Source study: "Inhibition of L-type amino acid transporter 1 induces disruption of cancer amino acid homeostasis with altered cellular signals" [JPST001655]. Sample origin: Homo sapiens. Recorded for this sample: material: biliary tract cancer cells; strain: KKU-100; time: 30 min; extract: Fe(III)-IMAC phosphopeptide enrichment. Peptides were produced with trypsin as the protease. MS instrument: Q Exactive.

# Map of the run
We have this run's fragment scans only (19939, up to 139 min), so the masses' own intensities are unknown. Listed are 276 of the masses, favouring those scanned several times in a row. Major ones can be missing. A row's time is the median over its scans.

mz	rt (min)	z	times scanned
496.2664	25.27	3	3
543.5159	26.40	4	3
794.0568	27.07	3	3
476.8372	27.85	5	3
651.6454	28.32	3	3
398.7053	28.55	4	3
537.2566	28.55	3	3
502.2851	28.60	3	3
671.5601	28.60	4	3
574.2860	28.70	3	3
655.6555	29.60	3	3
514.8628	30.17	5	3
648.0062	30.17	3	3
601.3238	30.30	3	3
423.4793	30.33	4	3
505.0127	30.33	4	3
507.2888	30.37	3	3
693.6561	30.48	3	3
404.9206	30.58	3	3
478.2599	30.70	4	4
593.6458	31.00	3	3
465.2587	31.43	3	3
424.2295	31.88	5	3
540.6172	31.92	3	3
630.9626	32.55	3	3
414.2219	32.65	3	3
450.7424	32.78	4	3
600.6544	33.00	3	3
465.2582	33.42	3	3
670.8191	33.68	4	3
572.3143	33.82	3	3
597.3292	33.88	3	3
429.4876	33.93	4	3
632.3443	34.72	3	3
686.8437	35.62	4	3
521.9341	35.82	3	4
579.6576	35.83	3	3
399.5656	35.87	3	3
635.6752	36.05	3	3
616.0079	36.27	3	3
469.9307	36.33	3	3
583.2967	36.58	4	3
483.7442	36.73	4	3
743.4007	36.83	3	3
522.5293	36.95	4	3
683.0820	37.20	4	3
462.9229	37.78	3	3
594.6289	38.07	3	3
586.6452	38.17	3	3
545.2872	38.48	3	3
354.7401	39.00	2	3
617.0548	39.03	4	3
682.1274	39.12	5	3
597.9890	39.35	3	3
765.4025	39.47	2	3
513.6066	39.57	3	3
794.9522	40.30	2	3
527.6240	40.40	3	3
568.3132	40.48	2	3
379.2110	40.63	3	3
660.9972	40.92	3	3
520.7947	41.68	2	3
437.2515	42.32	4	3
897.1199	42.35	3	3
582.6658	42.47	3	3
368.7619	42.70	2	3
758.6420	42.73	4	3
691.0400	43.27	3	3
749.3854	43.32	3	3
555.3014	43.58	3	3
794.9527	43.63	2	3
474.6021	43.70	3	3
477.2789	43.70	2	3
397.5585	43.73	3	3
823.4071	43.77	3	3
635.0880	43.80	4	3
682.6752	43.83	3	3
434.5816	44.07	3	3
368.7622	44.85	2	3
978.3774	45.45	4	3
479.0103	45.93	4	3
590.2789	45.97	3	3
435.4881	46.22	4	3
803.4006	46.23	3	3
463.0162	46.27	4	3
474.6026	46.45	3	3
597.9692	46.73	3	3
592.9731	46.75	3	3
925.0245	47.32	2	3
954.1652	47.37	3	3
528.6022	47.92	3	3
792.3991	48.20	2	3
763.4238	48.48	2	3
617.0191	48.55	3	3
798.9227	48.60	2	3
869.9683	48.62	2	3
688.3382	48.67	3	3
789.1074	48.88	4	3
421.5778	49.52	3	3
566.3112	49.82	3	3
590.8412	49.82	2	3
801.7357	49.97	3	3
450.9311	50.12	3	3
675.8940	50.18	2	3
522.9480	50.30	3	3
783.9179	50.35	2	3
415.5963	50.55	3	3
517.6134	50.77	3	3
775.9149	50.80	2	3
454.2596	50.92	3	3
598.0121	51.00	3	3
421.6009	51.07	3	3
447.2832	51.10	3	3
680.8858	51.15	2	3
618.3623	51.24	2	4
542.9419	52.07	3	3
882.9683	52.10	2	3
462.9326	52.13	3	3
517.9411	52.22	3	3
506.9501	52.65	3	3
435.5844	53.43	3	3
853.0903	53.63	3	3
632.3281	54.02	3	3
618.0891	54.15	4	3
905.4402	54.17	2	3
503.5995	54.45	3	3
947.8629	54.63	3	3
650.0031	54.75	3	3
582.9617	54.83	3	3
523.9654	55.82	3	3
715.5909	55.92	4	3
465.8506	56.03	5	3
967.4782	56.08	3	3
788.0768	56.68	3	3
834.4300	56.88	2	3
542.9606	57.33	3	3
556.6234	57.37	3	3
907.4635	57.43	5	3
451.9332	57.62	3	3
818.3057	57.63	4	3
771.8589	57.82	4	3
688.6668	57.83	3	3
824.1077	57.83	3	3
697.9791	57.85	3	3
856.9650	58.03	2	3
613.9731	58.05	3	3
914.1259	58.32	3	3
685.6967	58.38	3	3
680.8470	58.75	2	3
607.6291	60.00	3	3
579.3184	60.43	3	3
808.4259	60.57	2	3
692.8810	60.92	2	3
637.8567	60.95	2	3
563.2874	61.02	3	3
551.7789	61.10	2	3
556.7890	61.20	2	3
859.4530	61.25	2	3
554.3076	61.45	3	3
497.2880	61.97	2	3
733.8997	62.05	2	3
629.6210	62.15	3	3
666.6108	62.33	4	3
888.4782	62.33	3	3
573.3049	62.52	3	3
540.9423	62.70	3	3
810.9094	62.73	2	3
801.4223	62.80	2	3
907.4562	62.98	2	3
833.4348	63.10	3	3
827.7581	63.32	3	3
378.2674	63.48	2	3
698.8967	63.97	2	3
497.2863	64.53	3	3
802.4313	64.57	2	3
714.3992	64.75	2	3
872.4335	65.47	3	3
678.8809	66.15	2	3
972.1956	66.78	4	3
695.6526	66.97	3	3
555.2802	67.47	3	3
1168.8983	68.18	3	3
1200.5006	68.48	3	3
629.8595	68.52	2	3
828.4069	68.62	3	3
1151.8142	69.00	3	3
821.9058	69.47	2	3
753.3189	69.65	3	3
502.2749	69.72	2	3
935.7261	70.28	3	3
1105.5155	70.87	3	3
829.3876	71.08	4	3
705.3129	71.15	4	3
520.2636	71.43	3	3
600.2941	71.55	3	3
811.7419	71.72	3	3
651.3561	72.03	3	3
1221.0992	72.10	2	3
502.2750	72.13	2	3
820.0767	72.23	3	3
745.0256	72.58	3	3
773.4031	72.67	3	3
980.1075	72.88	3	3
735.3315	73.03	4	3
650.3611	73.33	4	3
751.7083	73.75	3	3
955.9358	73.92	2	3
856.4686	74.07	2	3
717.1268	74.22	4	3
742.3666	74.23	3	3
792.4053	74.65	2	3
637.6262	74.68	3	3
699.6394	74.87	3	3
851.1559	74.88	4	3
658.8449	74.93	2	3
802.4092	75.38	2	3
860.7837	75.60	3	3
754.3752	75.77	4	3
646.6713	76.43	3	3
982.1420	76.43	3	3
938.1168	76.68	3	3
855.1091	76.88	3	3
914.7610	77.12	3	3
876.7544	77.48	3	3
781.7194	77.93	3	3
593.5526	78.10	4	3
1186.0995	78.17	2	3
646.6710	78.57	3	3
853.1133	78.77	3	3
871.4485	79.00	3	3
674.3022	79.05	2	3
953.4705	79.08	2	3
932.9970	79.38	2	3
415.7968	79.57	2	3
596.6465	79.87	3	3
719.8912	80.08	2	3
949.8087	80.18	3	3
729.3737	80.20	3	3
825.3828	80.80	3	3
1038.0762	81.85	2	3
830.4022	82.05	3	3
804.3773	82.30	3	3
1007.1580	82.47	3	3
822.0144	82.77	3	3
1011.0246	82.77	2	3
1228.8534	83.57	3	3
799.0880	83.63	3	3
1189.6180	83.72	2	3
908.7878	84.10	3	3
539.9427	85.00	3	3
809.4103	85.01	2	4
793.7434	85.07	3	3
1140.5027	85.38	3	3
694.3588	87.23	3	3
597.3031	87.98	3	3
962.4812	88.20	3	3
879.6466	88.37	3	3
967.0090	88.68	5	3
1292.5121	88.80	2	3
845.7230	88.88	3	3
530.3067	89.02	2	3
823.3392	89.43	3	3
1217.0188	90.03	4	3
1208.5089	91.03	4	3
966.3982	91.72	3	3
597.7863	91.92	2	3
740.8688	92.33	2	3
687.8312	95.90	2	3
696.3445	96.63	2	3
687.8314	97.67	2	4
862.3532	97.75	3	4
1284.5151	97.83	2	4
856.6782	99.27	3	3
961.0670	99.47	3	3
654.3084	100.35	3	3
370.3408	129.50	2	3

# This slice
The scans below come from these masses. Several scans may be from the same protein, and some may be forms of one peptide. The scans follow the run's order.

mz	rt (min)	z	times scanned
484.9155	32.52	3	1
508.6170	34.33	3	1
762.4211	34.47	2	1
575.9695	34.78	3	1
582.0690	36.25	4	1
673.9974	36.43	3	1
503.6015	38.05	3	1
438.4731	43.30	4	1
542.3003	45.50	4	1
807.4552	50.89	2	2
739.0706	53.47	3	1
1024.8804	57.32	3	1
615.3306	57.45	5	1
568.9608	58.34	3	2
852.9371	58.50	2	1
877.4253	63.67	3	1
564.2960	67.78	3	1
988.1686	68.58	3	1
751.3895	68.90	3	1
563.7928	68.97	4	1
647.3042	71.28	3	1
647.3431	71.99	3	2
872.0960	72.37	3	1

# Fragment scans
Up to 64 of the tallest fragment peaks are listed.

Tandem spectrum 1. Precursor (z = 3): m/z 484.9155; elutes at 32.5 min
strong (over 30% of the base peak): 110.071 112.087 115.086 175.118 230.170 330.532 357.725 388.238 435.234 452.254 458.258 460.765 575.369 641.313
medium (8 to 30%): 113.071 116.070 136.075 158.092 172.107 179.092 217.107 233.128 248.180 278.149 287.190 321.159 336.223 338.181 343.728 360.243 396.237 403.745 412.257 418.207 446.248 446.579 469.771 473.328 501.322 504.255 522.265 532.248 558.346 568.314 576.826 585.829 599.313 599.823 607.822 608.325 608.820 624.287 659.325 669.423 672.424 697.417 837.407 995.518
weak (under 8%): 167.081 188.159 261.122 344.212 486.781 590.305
Proposed sequence: [TMT6plex]-GTLGRHS[Phospho]PYR
How sure: 99%
From: Abl interactor 2 (ABI2, Q9NYB9)
Marked peaks: {"110.071": "imm H", "112.087": "imm R-17", "136.075": "imm Y", "158.092": "y1-17", "175.118": "y1", "230.170": "cleaved tag", "233.128": "PY-28 internal", "261.122": "PY internal", "287.190": "b1", "321.159": "y2-17", "338.181": "y2", "357.725": "b5^2", "360.243": "a2", "388.238": "b2", "418.207": "y3-17", "435.234": "y3", "452.254": "precursor-98^3", "460.765": "b7-98^2", "473.328": "a3", "501.322": "b3", "504.255": "y4-98", "558.346": "b4", "641.313": "y5-98", "697.417": "b5-17"}

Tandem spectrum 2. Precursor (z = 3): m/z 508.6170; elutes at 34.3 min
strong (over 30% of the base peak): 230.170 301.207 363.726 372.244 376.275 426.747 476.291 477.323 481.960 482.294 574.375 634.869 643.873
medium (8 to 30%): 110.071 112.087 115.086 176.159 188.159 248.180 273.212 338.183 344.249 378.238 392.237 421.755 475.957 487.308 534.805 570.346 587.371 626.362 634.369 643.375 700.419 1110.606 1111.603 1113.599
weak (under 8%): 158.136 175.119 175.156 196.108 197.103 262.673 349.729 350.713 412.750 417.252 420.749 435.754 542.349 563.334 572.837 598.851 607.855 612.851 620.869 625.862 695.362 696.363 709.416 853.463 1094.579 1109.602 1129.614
Proposed sequence: [TMT6plex]-AAPTRGS[Phospho]PTK[TMT6plex]
How sure: 99%
From: ZZ-type zinc finger-containing protein 3 (ZZZ3, Q8IYH5)
Marked peaks: {"112.087": "imm R-17", "230.170": "cleaved tag", "273.212": "a1", "301.207": "b1", "344.249": "a2", "350.713": "y5-98^2", "363.726": "b5^2", "372.244": "b2", "376.275": "y1", "392.237": "b6^2", "426.747": "b7-98^2", "475.957": "precursor-98^3", "477.323": "y2", "542.349": "a4", "563.334": "y9-98^2", "570.346": "b4", "574.375": "y3", "700.419": "y5-98", "709.416": "b5-17"}

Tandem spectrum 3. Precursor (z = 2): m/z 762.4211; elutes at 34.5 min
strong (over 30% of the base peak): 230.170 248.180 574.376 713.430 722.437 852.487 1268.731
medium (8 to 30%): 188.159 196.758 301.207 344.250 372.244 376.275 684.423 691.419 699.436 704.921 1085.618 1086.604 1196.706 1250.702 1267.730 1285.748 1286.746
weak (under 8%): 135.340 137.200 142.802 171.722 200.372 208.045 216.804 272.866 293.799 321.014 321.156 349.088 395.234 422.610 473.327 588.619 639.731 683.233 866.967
Same neutral mass as scan 2, in a different charge state and at about the same time. Recurring here: that scan's b1, b2, y1 and y3.
Proposed sequence: [TMT6plex]-AAPTRGS[Phospho]PTK[TMT6plex]
How sure: 70%
Lower-ranked matches: [TMT6plex]-AAPT[Phospho]RGSPTK[TMT6plex], probability 20%
Too few site-determining ions to place the modification firmly.
From: ZZ-type zinc finger-containing protein 3 (ZZZ3, Q8IYH5)
Marked peaks (top candidate): {"230.170": "cleaved tag", "301.207": "b1", "344.250": "a2", "372.244": "b2", "376.275": "y1", "574.376": "y3", "713.430": "precursor-98^2", "852.487": "b7-98"}

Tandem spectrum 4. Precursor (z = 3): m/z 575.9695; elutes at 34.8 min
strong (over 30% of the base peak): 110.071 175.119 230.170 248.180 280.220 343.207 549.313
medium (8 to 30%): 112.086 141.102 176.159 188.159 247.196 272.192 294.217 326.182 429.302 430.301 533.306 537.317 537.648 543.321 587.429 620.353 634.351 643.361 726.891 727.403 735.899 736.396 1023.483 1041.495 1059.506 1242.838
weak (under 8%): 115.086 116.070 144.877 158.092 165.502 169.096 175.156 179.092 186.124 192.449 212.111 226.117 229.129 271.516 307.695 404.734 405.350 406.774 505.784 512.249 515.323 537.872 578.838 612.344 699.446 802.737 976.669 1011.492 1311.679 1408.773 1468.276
Proposed sequence: [TMT6plex]-K[TMT6plex]PQSSST[Phospho]EPAR
How sure: 45%
Lower-ranked matches: [TMT6plex]-K[TMT6plex]PQSS[Phospho]STEPAR, probability 20%; [TMT6plex]-K[TMT6plex]PQSSS[Phospho]TEPAR, probability 20%; [TMT6plex]-K[TMT6plex]PQS[Phospho]SSTEPAR, probability 10%
Too few site-determining ions to place the modification firmly.
From: Hepatoma-derived growth factor-related protein 2 (HDGFL2, Q7Z4V5)
Marked peaks (top candidate): {"112.086": "imm R-17", "158.092": "y1-17", "175.119": "y1", "229.129": "y2-17", "230.170": "cleaved tag", "294.217": "b1^2", "326.182": "y3-17", "343.207": "y3", "406.774": "b3^2", "537.317": "b6^2", "543.321": "precursor-98^3", "578.838": "b7-98^2", "587.429": "b1", "643.361": "b8-98^2", "727.403": "b10-98^2", "1041.495": "y10-98"}

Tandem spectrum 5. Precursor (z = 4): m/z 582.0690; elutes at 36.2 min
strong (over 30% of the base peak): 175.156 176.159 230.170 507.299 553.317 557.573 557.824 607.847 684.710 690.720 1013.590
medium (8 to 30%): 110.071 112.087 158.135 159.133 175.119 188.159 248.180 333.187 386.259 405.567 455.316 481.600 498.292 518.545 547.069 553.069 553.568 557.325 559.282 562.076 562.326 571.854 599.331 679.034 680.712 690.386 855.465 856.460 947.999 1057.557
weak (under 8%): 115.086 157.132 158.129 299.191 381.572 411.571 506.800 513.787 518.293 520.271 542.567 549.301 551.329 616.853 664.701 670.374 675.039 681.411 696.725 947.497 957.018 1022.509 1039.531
Proposed sequence: [TMT6plex]-S[Phospho]K[TMT6plex]ESARDPK[TMT6plex]PEASR
How sure: 75%
Lower-ranked matches: [TMT6plex]-SK[TMT6plex]ES[Phospho]ARDPK[TMT6plex]PEASR, probability 15%
Too few site-determining ions to place the modification firmly.
From: Death-inducer obliterator 1 (DIDO1, Q9BTC0)
Marked peaks (top candidate): {"112.087": "imm R-17", "175.119": "y1", "230.170": "cleaved tag", "333.187": "y3", "481.600": "y11^3", "498.292": "y7-18^2", "507.299": "y7^2", "557.573": "precursor-98^4", "557.824": "precursor-98^4 M+1", "559.282": "y5", "607.847": "b7-98^2", "681.411": "PK[TMT6plex]PE internal", "855.465": "a3", "1013.590": "y7"}

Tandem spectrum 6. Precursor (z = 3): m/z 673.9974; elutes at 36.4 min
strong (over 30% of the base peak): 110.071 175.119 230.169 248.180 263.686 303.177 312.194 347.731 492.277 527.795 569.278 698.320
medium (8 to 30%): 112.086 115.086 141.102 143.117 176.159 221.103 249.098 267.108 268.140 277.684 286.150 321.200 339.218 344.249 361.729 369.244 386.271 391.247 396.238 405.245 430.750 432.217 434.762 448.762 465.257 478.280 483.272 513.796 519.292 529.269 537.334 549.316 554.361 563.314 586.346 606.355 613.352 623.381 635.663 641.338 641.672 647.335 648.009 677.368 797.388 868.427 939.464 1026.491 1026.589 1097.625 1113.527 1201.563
Proposed sequence: [TMT6plex]-RPAS[Phospho]VSSSAAVEHEQR
How sure: 95%
From: Interferon regulatory factor 2-binding protein 2 (IRF2BP2, Q7Z5L9)
Marked peaks: {"110.071": "imm H", "112.086": "imm R-17", "175.119": "y1", "230.169": "cleaved tag", "249.098": "EH-18 internal", "267.108": "EH internal", "277.684": "b3^2", "286.150": "y2-17", "303.177": "y2", "312.194": "b4-98^2", "361.729": "b5-98^2", "386.271": "b1", "405.245": "b6-98^2", "432.217": "y3", "448.762": "b7-98^2", "492.277": "b8-98^2", "527.795": "b9-98^2", "537.334": "b3-17", "554.361": "b3", "563.314": "b10-98^2", "569.278": "y4", "623.381": "b4-98", "641.338": "precursor-98^3", "641.672": "precursor-98^3 M+1", "677.368": "b12-98^2", "698.320": "y5", "797.388": "y6", "868.427": "y7", "939.464": "y8", "1026.491": "y9", "1113.527": "y10"}

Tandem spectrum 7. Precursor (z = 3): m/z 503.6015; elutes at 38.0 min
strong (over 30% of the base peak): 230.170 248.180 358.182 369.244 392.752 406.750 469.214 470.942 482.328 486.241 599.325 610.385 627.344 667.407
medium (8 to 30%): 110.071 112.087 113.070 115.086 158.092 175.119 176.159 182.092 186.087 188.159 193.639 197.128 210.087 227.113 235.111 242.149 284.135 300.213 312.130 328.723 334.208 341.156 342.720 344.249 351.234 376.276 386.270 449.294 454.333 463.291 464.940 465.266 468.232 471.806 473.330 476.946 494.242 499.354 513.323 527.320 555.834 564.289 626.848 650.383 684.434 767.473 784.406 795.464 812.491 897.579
Proposed sequence: [TMT6plex]-RLQGQLQGGS[Phospho]R
How sure: 99%
From: Conserved oligomeric Golgi complex subunit 5 (COG5, Q9UP83)
Marked peaks: {"112.087": "imm R-17", "158.092": "y1-17", "175.119": "y1", "186.087": "QG internal", "193.639": "b1^2", "230.170": "cleaved tag", "242.149": "LQ internal", "334.208": "b4-17^2", "342.720": "b4^2", "358.182": "y4-98", "386.270": "b1", "406.750": "b5^2", "463.291": "b6^2", "470.942": "precursor-98^3", "482.328": "b2-17", "486.241": "y5-98", "499.354": "b2", "527.320": "b7^2", "555.834": "b8^2", "599.325": "y6-98", "610.385": "b3-17", "667.407": "b4-17", "684.434": "b4", "784.406": "y8-98", "795.464": "b5-17", "812.491": "b5"}

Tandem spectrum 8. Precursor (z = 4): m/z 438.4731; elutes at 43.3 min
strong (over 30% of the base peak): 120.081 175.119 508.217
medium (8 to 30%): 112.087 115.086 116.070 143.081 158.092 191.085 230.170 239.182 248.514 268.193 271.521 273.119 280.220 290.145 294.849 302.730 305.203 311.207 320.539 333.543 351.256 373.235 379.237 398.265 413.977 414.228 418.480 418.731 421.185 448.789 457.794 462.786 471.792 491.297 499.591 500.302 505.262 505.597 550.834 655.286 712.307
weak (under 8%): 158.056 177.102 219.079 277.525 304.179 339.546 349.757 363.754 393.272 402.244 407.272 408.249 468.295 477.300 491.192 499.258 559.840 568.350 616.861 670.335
Proposed sequence: [TMT6plex]-K[TMT6plex]RS[Phospho]EGFSMDR
How sure: 99%
From: Hepatoma-derived growth factor-related protein 2 (HDGFL2, Q7Z4V5)
Marked peaks: {"112.087": "imm R-17", "120.081": "imm F", "158.092": "y1-17", "175.119": "y1", "191.085": "SM-28 internal", "219.079": "SM internal", "230.170": "cleaved tag", "248.514": "b2^3", "273.119": "y2-17", "290.145": "y2", "304.179": "b3^3", "363.754": "b2-17^2", "413.977": "precursor-98^4", "414.228": "precursor-98^4 M+1", "421.185": "y3", "491.192": "y4-17", "508.217": "y4", "616.861": "b7-98^2", "655.286": "y5", "712.307": "y6"}

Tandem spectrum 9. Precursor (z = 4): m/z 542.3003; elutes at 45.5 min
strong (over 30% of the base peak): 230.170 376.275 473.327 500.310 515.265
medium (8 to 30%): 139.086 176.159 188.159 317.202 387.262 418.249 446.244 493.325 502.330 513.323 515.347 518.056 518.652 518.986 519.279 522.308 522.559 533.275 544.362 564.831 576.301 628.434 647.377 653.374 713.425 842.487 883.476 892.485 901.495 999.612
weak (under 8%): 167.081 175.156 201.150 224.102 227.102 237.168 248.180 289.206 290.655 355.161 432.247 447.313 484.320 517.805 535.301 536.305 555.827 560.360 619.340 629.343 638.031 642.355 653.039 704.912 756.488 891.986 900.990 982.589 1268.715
Proposed sequence: [TMT6plex]-LRC[Carbamidomethyl]S[Phospho]VLEARDLAPK[TMT6plex]
How sure: 90%
From: Ras GTPase-activating protein 4 (RASA4, O43374) (or a close relative)
Marked peaks: {"230.170": "cleaved tag", "237.168": "y2^2", "376.275": "y1", "473.327": "y2", "500.310": "y7^2", "517.805": "precursor-98^4", "518.056": "precursor-98^4 M+1", "535.301": "b7-98^2", "544.362": "y3", "555.827": "y8-18^2", "564.831": "y8^2", "642.355": "b3-17", "982.589": "y7-17", "999.612": "y7"}

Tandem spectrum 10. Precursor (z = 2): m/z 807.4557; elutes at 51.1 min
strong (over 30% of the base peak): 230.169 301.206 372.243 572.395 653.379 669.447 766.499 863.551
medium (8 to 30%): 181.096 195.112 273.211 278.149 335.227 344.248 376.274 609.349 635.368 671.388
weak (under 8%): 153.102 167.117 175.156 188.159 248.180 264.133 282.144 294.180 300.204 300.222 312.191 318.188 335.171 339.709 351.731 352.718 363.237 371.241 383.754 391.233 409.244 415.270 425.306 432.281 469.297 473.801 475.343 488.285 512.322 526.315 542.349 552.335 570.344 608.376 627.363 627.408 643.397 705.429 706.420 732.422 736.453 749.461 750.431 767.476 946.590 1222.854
Proposed sequence: [TMT6plex]-AAPTT[Phospho]PPPPVK[TMT6plex]
How sure: 99%
From: NCK-interacting protein with SH3 domain (NCKIPSD, Q9NZQ3)
Marked peaks: {"167.117": "PP-28 internal", "195.112": "PP internal", "230.169": "cleaved tag", "273.211": "a1", "294.180": "PPV internal", "301.206": "b1", "344.248": "a2", "372.243": "b2", "376.274": "y1", "383.754": "y5^2", "391.233": "PPPV internal", "432.281": "y6^2", "469.297": "b3", "473.801": "y7-98^2", "475.343": "y2", "488.285": "PPPPV internal", "542.349": "a4", "552.335": "b4-18", "570.344": "b4", "572.395": "y3", "653.379": "b5-98", "669.447": "y4", "750.431": "b6-98", "766.499": "y5", "863.551": "y6", "946.590": "y7-98"}

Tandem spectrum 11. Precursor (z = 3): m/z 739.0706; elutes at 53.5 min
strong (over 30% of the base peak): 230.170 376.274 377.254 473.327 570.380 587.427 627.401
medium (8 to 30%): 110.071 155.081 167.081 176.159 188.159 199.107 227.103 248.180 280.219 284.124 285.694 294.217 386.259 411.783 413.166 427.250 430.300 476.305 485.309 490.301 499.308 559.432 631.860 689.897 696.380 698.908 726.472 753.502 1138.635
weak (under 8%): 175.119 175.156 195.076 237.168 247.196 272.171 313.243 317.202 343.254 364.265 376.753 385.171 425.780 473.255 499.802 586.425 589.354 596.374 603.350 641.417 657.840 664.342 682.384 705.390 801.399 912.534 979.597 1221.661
Proposed sequence: [TMT6plex]-K[TMT6plex]PS[Phospho]PEPEGEVGPPK[TMT6plex]
How sure: 99%
From: Interferon regulatory factor 2-binding protein 2 (IRF2BP2, Q7Z5L9)
Marked peaks: {"155.081": "GP internal", "199.107": "PE-28 internal", "227.103": "PE internal", "230.170": "cleaved tag", "237.168": "y2^2", "284.124": "PEG internal", "285.694": "y3^2", "294.217": "b1^2", "376.274": "y1", "377.254": "b3-98^2", "413.166": "EPEG internal", "425.780": "b4-98^2", "473.327": "y2", "490.301": "b5-98^2", "559.432": "a1", "570.380": "y3", "587.427": "b1", "603.350": "b7-98^2", "627.401": "y4", "631.860": "b8-98^2", "696.380": "b9-98^2", "726.472": "y5", "753.502": "b3-98", "912.534": "y7", "979.597": "b5-98", "1138.635": "y9"}

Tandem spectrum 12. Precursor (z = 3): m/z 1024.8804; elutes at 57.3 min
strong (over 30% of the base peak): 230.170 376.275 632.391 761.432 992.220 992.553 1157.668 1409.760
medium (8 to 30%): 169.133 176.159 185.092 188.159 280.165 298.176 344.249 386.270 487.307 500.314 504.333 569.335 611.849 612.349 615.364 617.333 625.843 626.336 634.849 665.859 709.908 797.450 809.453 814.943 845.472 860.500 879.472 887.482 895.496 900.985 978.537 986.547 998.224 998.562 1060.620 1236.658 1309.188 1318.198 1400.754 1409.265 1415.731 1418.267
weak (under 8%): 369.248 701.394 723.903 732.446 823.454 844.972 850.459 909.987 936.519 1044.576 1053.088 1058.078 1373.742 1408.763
Proposed sequence: [TMT6plex]-RNS[Phospho]VERPAEPVAGAATPSLVEQQK[TMT6plex]
How sure: 90%
Lower-ranked matches: [TMT6plex]-RNSVERPAEPVAGAAT[Phospho]PSLVEQQK[TMT6plex], probability 5%
Too few site-determining ions to place the modification firmly.
From: Death-inducer obliterator 1 (DIDO1, Q9BTC0)
Marked peaks (top candidate): {"230.170": "cleaved tag", "280.165": "PSL-18 internal", "298.176": "PSL internal", "376.275": "y1", "386.270": "b1", "487.307": "y2-17", "500.314": "b2", "504.333": "y2", "569.335": "b3-98", "615.364": "y3-17", "625.843": "b9-98^2", "632.391": "y3", "723.903": "b11-98^2", "761.432": "y4", "797.450": "b5-98", "823.454": "b14-98^2", "860.500": "y5", "992.220": "precursor-98^3", "992.553": "precursor-98^3 M+1", "1058.078": "b19-98^2", "1060.620": "y7", "1157.668": "y8"}

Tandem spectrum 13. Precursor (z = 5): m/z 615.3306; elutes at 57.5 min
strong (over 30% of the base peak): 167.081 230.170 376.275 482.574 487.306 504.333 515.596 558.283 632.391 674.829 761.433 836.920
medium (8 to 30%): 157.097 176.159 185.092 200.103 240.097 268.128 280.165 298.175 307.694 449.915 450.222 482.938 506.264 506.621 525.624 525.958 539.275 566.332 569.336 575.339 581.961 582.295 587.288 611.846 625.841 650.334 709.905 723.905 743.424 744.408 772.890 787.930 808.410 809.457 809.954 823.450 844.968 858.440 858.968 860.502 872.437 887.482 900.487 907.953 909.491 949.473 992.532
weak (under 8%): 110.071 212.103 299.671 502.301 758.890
The same neutral mass as scan 12, in a different charge state and at about the same time. Shared peaks include that scan's y1, y2, y3, y4 and y5.
Proposed sequence: [TMT6plex]-RNS[Phospho]VERPAEPVAGAATPSLVEQQK[TMT6plex]
How sure: 99%
From: Death-inducer obliterator 1 (DIDO1, Q9BTC0)
Marked peaks: {"157.097": "PS-28 internal", "167.081": "PS-18 internal", "185.092": "PS internal", "200.103": "AGA internal", "230.170": "cleaved tag", "280.165": "PSL-18 internal", "298.175": "PSL internal", "376.275": "y1", "450.222": "b9^3", "482.574": "b10^3", "504.333": "y2", "515.596": "b11^3", "539.275": "b12^3", "558.283": "b13^3", "569.336": "b3-98", "581.961": "b14^3", "582.295": "b14^3 M+1", "625.841": "b9-98^2", "632.391": "y3", "674.829": "b9^2", "723.905": "b11-98^2", "743.424": "y4-18", "744.408": "y4-17", "761.433": "y4", "772.890": "b11^2", "787.930": "b13-98^2", "808.410": "b12^2", "823.450": "b14-98^2", "836.920": "b13^2", "858.440": "y22^3", "858.968": "b15-98^2", "860.502": "y5", "872.437": "b14^2", "907.953": "b15^2", "909.491": "b16-98^2", "949.473": "b16-18^2"}

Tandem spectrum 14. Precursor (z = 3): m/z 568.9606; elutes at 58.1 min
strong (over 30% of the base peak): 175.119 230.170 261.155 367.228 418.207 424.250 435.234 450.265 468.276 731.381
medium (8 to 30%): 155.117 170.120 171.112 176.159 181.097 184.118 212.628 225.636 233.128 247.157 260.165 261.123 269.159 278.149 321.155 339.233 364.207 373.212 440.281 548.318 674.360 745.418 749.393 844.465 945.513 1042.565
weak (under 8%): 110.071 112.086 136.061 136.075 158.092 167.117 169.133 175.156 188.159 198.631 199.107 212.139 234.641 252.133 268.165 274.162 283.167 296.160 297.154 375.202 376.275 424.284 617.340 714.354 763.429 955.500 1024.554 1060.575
Proposed sequence: [TMT6plex]-HTPPTIGGS[Phospho]LPYR
How sure: 99%
From: Abl interactor 2 (ABI2, Q9NYB9)
Marked peaks: {"110.071": "imm H", "112.086": "imm R-17", "136.075": "imm Y", "158.092": "y1-17", "171.112": "IG internal", "175.119": "y1", "181.097": "TP-18 internal", "184.118": "b1^2", "199.107": "TP internal", "225.636": "b2-18^2", "230.170": "cleaved tag", "233.128": "PY-28 internal", "234.641": "b2^2", "261.123": "PY internal", "274.162": "b3-18^2", "278.149": "TPP-18 internal", "283.167": "b3^2", "296.160": "TPP internal", "321.155": "y2-17", "339.233": "a1", "367.228": "b1", "373.212": "b5-18^2", "418.207": "y3-17", "435.234": "y3", "440.281": "a2", "450.265": "b2-18", "468.276": "b2", "548.318": "y4", "617.340": "y5-98", "674.360": "y6-98", "731.381": "y7-98", "745.418": "b5-18", "763.429": "b5", "844.465": "y8-98", "945.513": "y9-98", "1042.565": "y10-98"}

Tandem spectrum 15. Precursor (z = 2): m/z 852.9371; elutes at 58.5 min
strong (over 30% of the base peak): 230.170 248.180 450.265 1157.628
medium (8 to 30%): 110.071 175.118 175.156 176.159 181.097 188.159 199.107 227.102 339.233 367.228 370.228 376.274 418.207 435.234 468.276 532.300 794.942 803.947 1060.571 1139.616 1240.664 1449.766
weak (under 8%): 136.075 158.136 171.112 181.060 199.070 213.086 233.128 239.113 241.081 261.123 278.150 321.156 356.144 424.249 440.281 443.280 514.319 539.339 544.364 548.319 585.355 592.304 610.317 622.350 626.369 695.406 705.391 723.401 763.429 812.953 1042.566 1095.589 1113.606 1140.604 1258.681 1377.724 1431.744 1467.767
Same neutral mass as scan 14, at another charge and at about the same time. A modification may sit on another residue here, which would move the fragments between the two sites. Recurring here: scan 14's b1, y1, y3 and y4.
Proposed sequence: [TMT6plex]-HT[Phospho]PPTIGGSLPYR
How sure: 95%
From: Abl interactor 2 (ABI2, Q9NYB9)
Marked peaks: {"110.071": "imm H", "136.075": "imm Y", "171.112": "IG internal", "175.118": "y1", "181.097": "PT-18 internal", "199.107": "PT internal", "230.170": "cleaved tag", "233.128": "PY-28 internal", "261.123": "PY internal", "321.156": "y2-17", "339.233": "a1", "367.228": "b1", "418.207": "y3-17", "435.234": "y3", "450.265": "b2-98", "548.319": "y4", "803.947": "precursor-98^2", "1042.566": "y10-18", "1060.571": "y10", "1139.616": "y11-18", "1140.604": "y11-17", "1157.628": "y11", "1240.664": "y12-98"}

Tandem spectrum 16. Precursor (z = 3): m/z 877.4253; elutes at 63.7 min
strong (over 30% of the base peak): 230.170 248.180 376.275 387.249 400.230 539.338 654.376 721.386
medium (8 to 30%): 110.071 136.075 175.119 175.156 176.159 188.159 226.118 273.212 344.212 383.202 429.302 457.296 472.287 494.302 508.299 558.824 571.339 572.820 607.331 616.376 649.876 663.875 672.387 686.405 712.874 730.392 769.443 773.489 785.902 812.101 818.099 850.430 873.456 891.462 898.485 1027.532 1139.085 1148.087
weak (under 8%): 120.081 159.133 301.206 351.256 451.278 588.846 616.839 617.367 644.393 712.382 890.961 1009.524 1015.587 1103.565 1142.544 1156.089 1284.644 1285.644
Proposed sequence: [TMT6plex]-AK[TMT6plex]DQNES[Phospho]LDEEM[Oxidation]FYK[TMT6plex]
How sure: 99%
From: Fermitin family homolog 2 (FERMT2, Q96AC1)
Marked peaks: {"120.081": "imm F", "136.075": "imm Y", "230.170": "cleaved tag", "273.212": "a1", "301.206": "b1", "376.275": "y1", "387.249": "b3^2", "451.278": "b4^2", "508.299": "b5^2", "539.338": "y2", "572.820": "b6^2", "607.331": "b7-98^2", "663.875": "b8-98^2", "686.405": "y3", "721.386": "b9-98^2", "769.443": "y4-64", "773.489": "b3", "785.902": "b10-98^2", "850.430": "b11-98^2", "898.485": "y5-64", "1015.587": "b5", "1027.532": "y6-64"}

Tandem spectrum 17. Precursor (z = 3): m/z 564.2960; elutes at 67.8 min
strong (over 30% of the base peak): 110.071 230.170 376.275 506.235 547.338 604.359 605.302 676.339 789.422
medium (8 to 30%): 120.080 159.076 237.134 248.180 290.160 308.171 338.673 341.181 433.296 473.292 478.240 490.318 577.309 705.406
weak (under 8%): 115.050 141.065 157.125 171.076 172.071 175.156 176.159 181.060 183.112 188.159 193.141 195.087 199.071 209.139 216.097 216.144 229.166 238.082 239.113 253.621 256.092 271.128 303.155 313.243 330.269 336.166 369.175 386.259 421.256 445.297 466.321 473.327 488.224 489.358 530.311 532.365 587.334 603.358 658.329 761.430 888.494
Proposed sequence: [Acetyl]-S[Phospho]SGIHVALVTGGNK[TMT6plex]
How sure: 60%
Lower-ranked matches: [Acetyl]-SS[Phospho]GIHVALVTGGNK[TMT6plex], probability 40%
Too few site-determining ions to place the modification firmly.
From: Carbonyl reductase [NADPH] 1 (CBR1, P16152)
Marked peaks (top candidate): {"110.071": "imm H", "115.050": "GG internal", "141.065": "TG-18 internal", "159.076": "TG internal", "172.071": "GN internal", "199.071": "b2-98", "209.139": "HV-28 internal", "216.097": "TGG internal", "230.170": "cleaved tag", "237.134": "HV internal", "253.621": "b5-98^2", "256.092": "b3-98", "303.155": "b6-98^2", "308.171": "GIH internal", "338.673": "b7-98^2", "369.175": "b4-98", "376.275": "y1", "421.256": "IHVA internal", "473.292": "y2-17", "490.318": "y2", "506.235": "b5-98", "530.311": "y3-17", "547.338": "y3", "587.334": "y4-17", "604.359": "y4", "605.302": "b6-98", "676.339": "b7-98", "705.406": "y5", "789.422": "b8-98", "888.494": "b9-98"}

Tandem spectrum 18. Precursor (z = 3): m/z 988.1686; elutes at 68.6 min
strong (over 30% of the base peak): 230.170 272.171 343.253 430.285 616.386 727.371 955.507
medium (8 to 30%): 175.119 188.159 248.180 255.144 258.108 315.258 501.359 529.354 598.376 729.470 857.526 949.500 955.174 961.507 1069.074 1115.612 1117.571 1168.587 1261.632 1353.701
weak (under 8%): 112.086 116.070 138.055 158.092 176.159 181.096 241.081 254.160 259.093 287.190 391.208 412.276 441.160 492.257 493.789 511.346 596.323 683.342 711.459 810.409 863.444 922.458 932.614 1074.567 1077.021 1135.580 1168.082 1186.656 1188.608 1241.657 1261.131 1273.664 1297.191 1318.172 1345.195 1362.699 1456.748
Proposed sequence: [TMT6plex]-ISVSLQEEASGGSLAAPART[Phospho]PTQEPR picked at isotope +1
How sure: 75%
Lower-ranked matches: [TMT6plex]-ISVSLQEEASGGS[Phospho]LAAPARTPTQEPR picked at isotope +1, probability 15%; [TMT6plex]-ISVSLQEEAS[Phospho]GGSLAAPARTPTQEPR picked at isotope +1, probability 5%
Too few site-determining ions to place the modification firmly.
From: Patatin-like phospholipase domain-containing protein 6 (PNPLA6, Q8IY17)
Marked peaks (top candidate): {"112.086": "imm R-17", "158.092": "y1-17", "175.119": "y1", "230.170": "cleaved tag", "241.081": "EE-18 internal", "254.160": "y2-18", "255.144": "y2-17", "258.108": "QE internal", "259.093": "EE internal", "272.171": "y2", "315.258": "a1", "343.253": "b1", "412.276": "b2-18", "430.285": "b2", "501.359": "a3", "511.346": "b3-18", "529.354": "b3", "598.376": "b4-18", "616.386": "b4", "711.459": "b5-18", "727.371": "y6", "729.470": "b5", "810.409": "y7-98", "857.526": "b6", "955.174": "precursor-98^3", "955.507": "precursor-98^3 M+1", "1069.074": "b20-98^2", "1115.612": "b8", "1168.082": "y23-98^2", "1168.587": "y23-98^2 M+1", "1186.656": "b9", "1261.131": "y25-98^2", "1261.632": "y25-98^2 M+1", "1345.195": "b25-98^2", "1456.748": "b13-18"}

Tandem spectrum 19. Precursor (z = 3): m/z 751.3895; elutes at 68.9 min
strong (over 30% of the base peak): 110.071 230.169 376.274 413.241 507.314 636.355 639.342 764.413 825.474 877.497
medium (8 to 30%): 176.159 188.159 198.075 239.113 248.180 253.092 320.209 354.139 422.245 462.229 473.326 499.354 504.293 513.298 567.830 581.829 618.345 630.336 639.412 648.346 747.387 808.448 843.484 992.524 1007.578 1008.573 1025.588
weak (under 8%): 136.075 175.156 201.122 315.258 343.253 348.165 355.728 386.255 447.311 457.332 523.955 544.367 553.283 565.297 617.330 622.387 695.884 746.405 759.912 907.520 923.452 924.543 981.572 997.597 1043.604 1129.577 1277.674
Proposed sequence: [TMT6plex]-LRGT[Phospho]ADVTHDLQEMK[TMT6plex]
How sure: 99%
From: Solute carrier family 2, facilitated glucose transporter member 1 (SLC2A1, P11166)
Marked peaks: {"110.071": "imm H", "201.122": "VT internal", "230.169": "cleaved tag", "239.113": "TH internal", "253.092": "HD internal", "315.258": "a1", "320.209": "b4-98^2", "343.253": "b1", "354.139": "THD internal", "355.728": "b5-98^2", "376.274": "y1", "413.241": "b6-98^2", "462.229": "b6^2", "499.354": "b2", "507.314": "y2", "513.298": "b8-98^2", "553.283": "b8-18^2", "565.297": "y7^2", "581.829": "b9-98^2", "618.345": "y3-18", "636.355": "y3", "639.342": "b10-98^2", "639.412": "b4-98", "695.884": "b11-98^2", "746.405": "y4-18", "747.387": "y4-17", "759.912": "b12-98^2", "764.413": "y4", "825.474": "b6-98", "877.497": "y5", "923.452": "b6", "924.543": "b7-98", "992.524": "y6", "1025.588": "b8-98", "1129.577": "y7", "1277.674": "b10-98"}

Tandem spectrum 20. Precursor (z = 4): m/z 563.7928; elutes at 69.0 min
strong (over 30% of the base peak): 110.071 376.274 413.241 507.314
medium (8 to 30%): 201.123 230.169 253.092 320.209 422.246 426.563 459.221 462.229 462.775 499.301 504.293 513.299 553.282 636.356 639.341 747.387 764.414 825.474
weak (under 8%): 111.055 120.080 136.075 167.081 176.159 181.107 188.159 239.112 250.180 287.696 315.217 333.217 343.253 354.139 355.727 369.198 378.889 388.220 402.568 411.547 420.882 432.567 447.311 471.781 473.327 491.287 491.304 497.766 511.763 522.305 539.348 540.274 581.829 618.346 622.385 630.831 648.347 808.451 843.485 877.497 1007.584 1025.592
The same neutral mass as scan 19, at another charge and at about the same time. The peaks in common include that scan's b1, b6^2, y1, y2, y3, y4 and y5.
Proposed sequence: [TMT6plex]-LRGT[Phospho]ADVTHDLQEMK[TMT6plex]
How sure: 99%
From: Solute carrier family 2, facilitated glucose transporter member 1 (SLC2A1, P11166)
Marked peaks: {"110.071": "imm H", "201.123": "VT internal", "230.169": "cleaved tag", "239.112": "TH internal", "250.180": "b2^2", "253.092": "HD internal", "320.209": "b4-98^2", "343.253": "b1", "354.139": "THD internal", "355.727": "b5-98^2", "369.198": "b4^2", "376.274": "y1", "413.241": "b6-98^2", "420.882": "b9^3", "459.221": "b10^3", "462.229": "b6^2", "462.775": "b7-98^2", "507.314": "y2", "511.763": "b7^2", "513.299": "b8-98^2", "539.348": "b3-17", "553.282": "b8-18^2", "581.829": "b9-98^2", "618.346": "y3-18", "636.356": "y3", "639.341": "b10-98^2", "747.387": "y4-17", "764.414": "y4", "825.474": "b6-98", "877.497": "y5", "1025.592": "b8-98"}

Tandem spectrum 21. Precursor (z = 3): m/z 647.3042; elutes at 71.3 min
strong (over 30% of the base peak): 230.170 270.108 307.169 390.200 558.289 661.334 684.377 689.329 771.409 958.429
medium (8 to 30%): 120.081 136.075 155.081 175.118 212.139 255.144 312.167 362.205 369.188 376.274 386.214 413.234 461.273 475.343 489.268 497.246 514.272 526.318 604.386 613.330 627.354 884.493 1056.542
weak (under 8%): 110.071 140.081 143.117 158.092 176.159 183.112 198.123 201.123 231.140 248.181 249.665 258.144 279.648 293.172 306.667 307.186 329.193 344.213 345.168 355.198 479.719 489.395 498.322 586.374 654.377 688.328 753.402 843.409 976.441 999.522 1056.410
Proposed sequence: [TMT6plex]-C[Carbamidomethyl]VS[Phospho]MPGDISGLQGGPR
How sure: 99%
From: Patatin-like phospholipase domain-containing protein 6 (PNPLA6, Q8IY17)
Marked peaks: {"155.081": "PG internal", "158.092": "y1-17", "175.118": "y1", "183.112": "IS-18 internal", "201.123": "IS internal", "230.170": "cleaved tag", "255.144": "y2-17", "258.144": "ISG internal", "270.108": "PGD internal", "312.167": "y3-17", "329.193": "y3", "362.205": "a1", "369.188": "y4-17", "386.214": "y4", "390.200": "b1", "461.273": "a2", "489.268": "b2", "497.246": "y5-17", "514.272": "y5", "558.289": "b3-98", "627.354": "y6", "684.377": "y7", "689.329": "b4-98", "753.402": "y8-18", "771.409": "y8", "843.409": "b6-98", "884.493": "y9", "958.429": "b7-98", "999.522": "y10", "1056.410": "b7", "1056.542": "y11"}

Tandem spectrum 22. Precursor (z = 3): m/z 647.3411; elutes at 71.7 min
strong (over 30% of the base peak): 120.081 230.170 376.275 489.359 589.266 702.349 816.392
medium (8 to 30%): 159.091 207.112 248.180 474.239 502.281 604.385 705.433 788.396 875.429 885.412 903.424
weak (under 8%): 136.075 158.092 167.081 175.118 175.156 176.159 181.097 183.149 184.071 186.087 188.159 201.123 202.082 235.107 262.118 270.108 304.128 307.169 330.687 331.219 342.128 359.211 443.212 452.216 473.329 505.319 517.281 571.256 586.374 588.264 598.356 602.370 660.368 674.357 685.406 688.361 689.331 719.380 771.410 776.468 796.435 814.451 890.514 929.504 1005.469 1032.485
Proposed sequence: [TMT6plex]-EDDLNSFNATDLK[TMT6plex]
How sure: 99%
From: Leukotriene A-4 hydrolase (LTA4H, P09960)
Marked peaks: {"120.081": "imm F", "158.092": "NA-28 internal", "184.071": "NS-18 internal", "186.087": "NA internal", "202.082": "NS internal", "207.112": "SF-28 internal", "230.170": "cleaved tag", "235.107": "SF internal", "262.118": "FN internal", "331.219": "a1", "359.211": "b1", "376.275": "y1", "474.239": "b2", "489.359": "y2", "571.256": "b3-18", "586.374": "y3-18", "589.266": "b3", "604.385": "y3", "674.357": "a4", "702.349": "b4", "705.433": "y4", "776.468": "y5", "788.396": "a5", "816.392": "b5", "875.429": "a6", "885.412": "b6-18", "890.514": "y6", "903.424": "b6", "1032.485": "b7-18"}

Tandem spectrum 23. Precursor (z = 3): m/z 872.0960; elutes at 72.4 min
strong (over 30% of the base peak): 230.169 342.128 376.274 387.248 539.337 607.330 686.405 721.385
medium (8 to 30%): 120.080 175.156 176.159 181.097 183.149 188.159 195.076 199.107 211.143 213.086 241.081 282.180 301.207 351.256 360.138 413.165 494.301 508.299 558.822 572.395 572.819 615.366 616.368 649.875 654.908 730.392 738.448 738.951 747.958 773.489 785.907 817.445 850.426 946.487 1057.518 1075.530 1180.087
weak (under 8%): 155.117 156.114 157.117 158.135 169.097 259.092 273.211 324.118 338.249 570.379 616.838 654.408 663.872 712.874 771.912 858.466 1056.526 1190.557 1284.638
Compared with scan 16, the neutral mass is about 15.99 Da lighter. Shared peaks include scan 16's b1, b3, b3^2, b5^2, b6^2, y1, y2 and y3.
Proposed sequence: [TMT6plex]-AK[TMT6plex]DQNES[Phospho]LDEEMFYK[TMT6plex]
How sure: 99%
From: Fermitin family homolog 2 (FERMT2, Q96AC1)
Marked peaks: {"120.080": "imm F", "230.169": "cleaved tag", "241.081": "EE-18 internal", "259.092": "EE internal", "273.211": "a1", "301.207": "b1", "376.274": "y1", "387.248": "b3^2", "508.299": "b5^2", "539.337": "y2", "572.819": "b6^2", "607.330": "b7-98^2", "663.872": "b8-98^2", "686.405": "y3", "721.385": "b9-98^2", "773.489": "b3", "785.907": "b10-98^2", "817.445": "y4", "850.426": "b11-98^2", "946.487": "y5", "1057.518": "y6-18", "1075.530": "y6", "1190.557": "y7"}

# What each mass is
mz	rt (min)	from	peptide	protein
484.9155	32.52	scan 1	[TMT6plex]-GTLGRHS[Phospho]PYR	ABI2
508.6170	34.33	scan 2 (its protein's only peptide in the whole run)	[TMT6plex]-AAPTRGS[Phospho]PTK[TMT6plex]	ZZZ3 (rests on one peptide)
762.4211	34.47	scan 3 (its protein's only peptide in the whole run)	[TMT6plex]-AAPTRGS[Phospho]PTK[TMT6plex] (site uncertain)	ZZZ3 (rests on one peptide)
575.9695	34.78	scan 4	[TMT6plex]-K[TMT6plex]PQSSST[Phospho]EPAR (site uncertain)	HDGFL2
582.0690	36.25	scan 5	[TMT6plex]-S[Phospho]K[TMT6plex]ESARDPK[TMT6plex]PEASR (site uncertain)	DIDO1
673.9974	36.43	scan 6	[TMT6plex]-RPAS[Phospho]VSSSAAVEHEQR	IRF2BP2
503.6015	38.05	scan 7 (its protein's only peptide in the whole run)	[TMT6plex]-RLQGQLQGGS[Phospho]R	COG5 (rests on one peptide)
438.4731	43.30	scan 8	[TMT6plex]-K[TMT6plex]RS[Phospho]EGFSMDR	HDGFL2
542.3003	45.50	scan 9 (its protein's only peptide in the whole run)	[TMT6plex]-LRC[Carbamidomethyl]S[Phospho]VLEARDLAPK[TMT6plex]	RASA4 (or a close relative) (rests on one peptide)
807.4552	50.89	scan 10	[TMT6plex]-AAPTT[Phospho]PPPPVK[TMT6plex]	NCKIPSD
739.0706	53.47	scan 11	[TMT6plex]-K[TMT6plex]PS[Phospho]PEPEGEVGPPK[TMT6plex]	IRF2BP2
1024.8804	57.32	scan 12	[TMT6plex]-RNS[Phospho]VERPAEPVAGAATPSLVEQQK[TMT6plex] (site uncertain)	DIDO1
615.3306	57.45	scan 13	[TMT6plex]-RNS[Phospho]VERPAEPVAGAATPSLVEQQK[TMT6plex]	DIDO1
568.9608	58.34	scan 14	[TMT6plex]-HTPPTIGGS[Phospho]LPYR	ABI2
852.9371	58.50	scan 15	[TMT6plex]-HT[Phospho]PPTIGGSLPYR	ABI2
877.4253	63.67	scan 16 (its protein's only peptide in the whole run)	[TMT6plex]-AK[TMT6plex]DQNES[Phospho]LDEEM[Oxidation]FYK[TMT6plex]	FERMT2 (rests on one peptide)
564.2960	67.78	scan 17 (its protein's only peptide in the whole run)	[Acetyl]-S[Phospho]SGIHVALVTGGNK[TMT6plex] (site uncertain)	CBR1 (rests on one peptide)
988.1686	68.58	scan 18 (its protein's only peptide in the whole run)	[TMT6plex]-ISVSLQEEASGGSLAAPART[Phospho]PTQEPR picked at isotope +1 (site uncertain)	PNPLA6 (rests on one peptide)
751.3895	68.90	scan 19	[TMT6plex]-LRGT[Phospho]ADVTHDLQEMK[TMT6plex]	SLC2A1
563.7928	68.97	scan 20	[TMT6plex]-LRGT[Phospho]ADVTHDLQEMK[TMT6plex]	SLC2A1
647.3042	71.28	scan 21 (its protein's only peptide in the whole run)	[TMT6plex]-C[Carbamidomethyl]VS[Phospho]MPGDISGLQGGPR	PNPLA6 (rests on one peptide)
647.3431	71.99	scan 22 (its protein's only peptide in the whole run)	[TMT6plex]-EDDLNSFNATDLK[TMT6plex]	LTA4H (rests on one peptide)
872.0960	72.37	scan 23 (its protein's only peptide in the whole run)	[TMT6plex]-AK[TMT6plex]DQNES[Phospho]LDEEMFYK[TMT6plex]	FERMT2 (rests on one peptide)

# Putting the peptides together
- Scans 1, 14 and 15: 2 peptides of Abl interactor 2 (ABI2, Q9NYB9). These scans cover residues 190-199 and 360-372 of its 513 residues.
- Scans 4 and 8: 2 peptides of Hepatoma-derived growth factor-related protein 2 (HDGFL2, Q7Z4V5). These scans cover residues 415-425 and 452-461 of its 671 residues.
- Scans 5, 12 and 13: 2 peptides of Death-inducer obliterator 1 (DIDO1, Q9BTC0). These scans cover residues 1454-1477 and 2217-2230 of its 2240 residues.
- Scans 6 and 11: 2 peptides of Interferon regulatory factor 2-binding protein 2 (IRF2BP2, Q7Z5L9). These scans cover residues 237-252 and 358-371 of its 587 residues.
- Scans 18 and 21: 2 peptides of Patatin-like phospholipase domain-containing protein 6 (PNPLA6, Q8IY17). These scans cover residues 418-433 and 445-470 of its 1375 residues.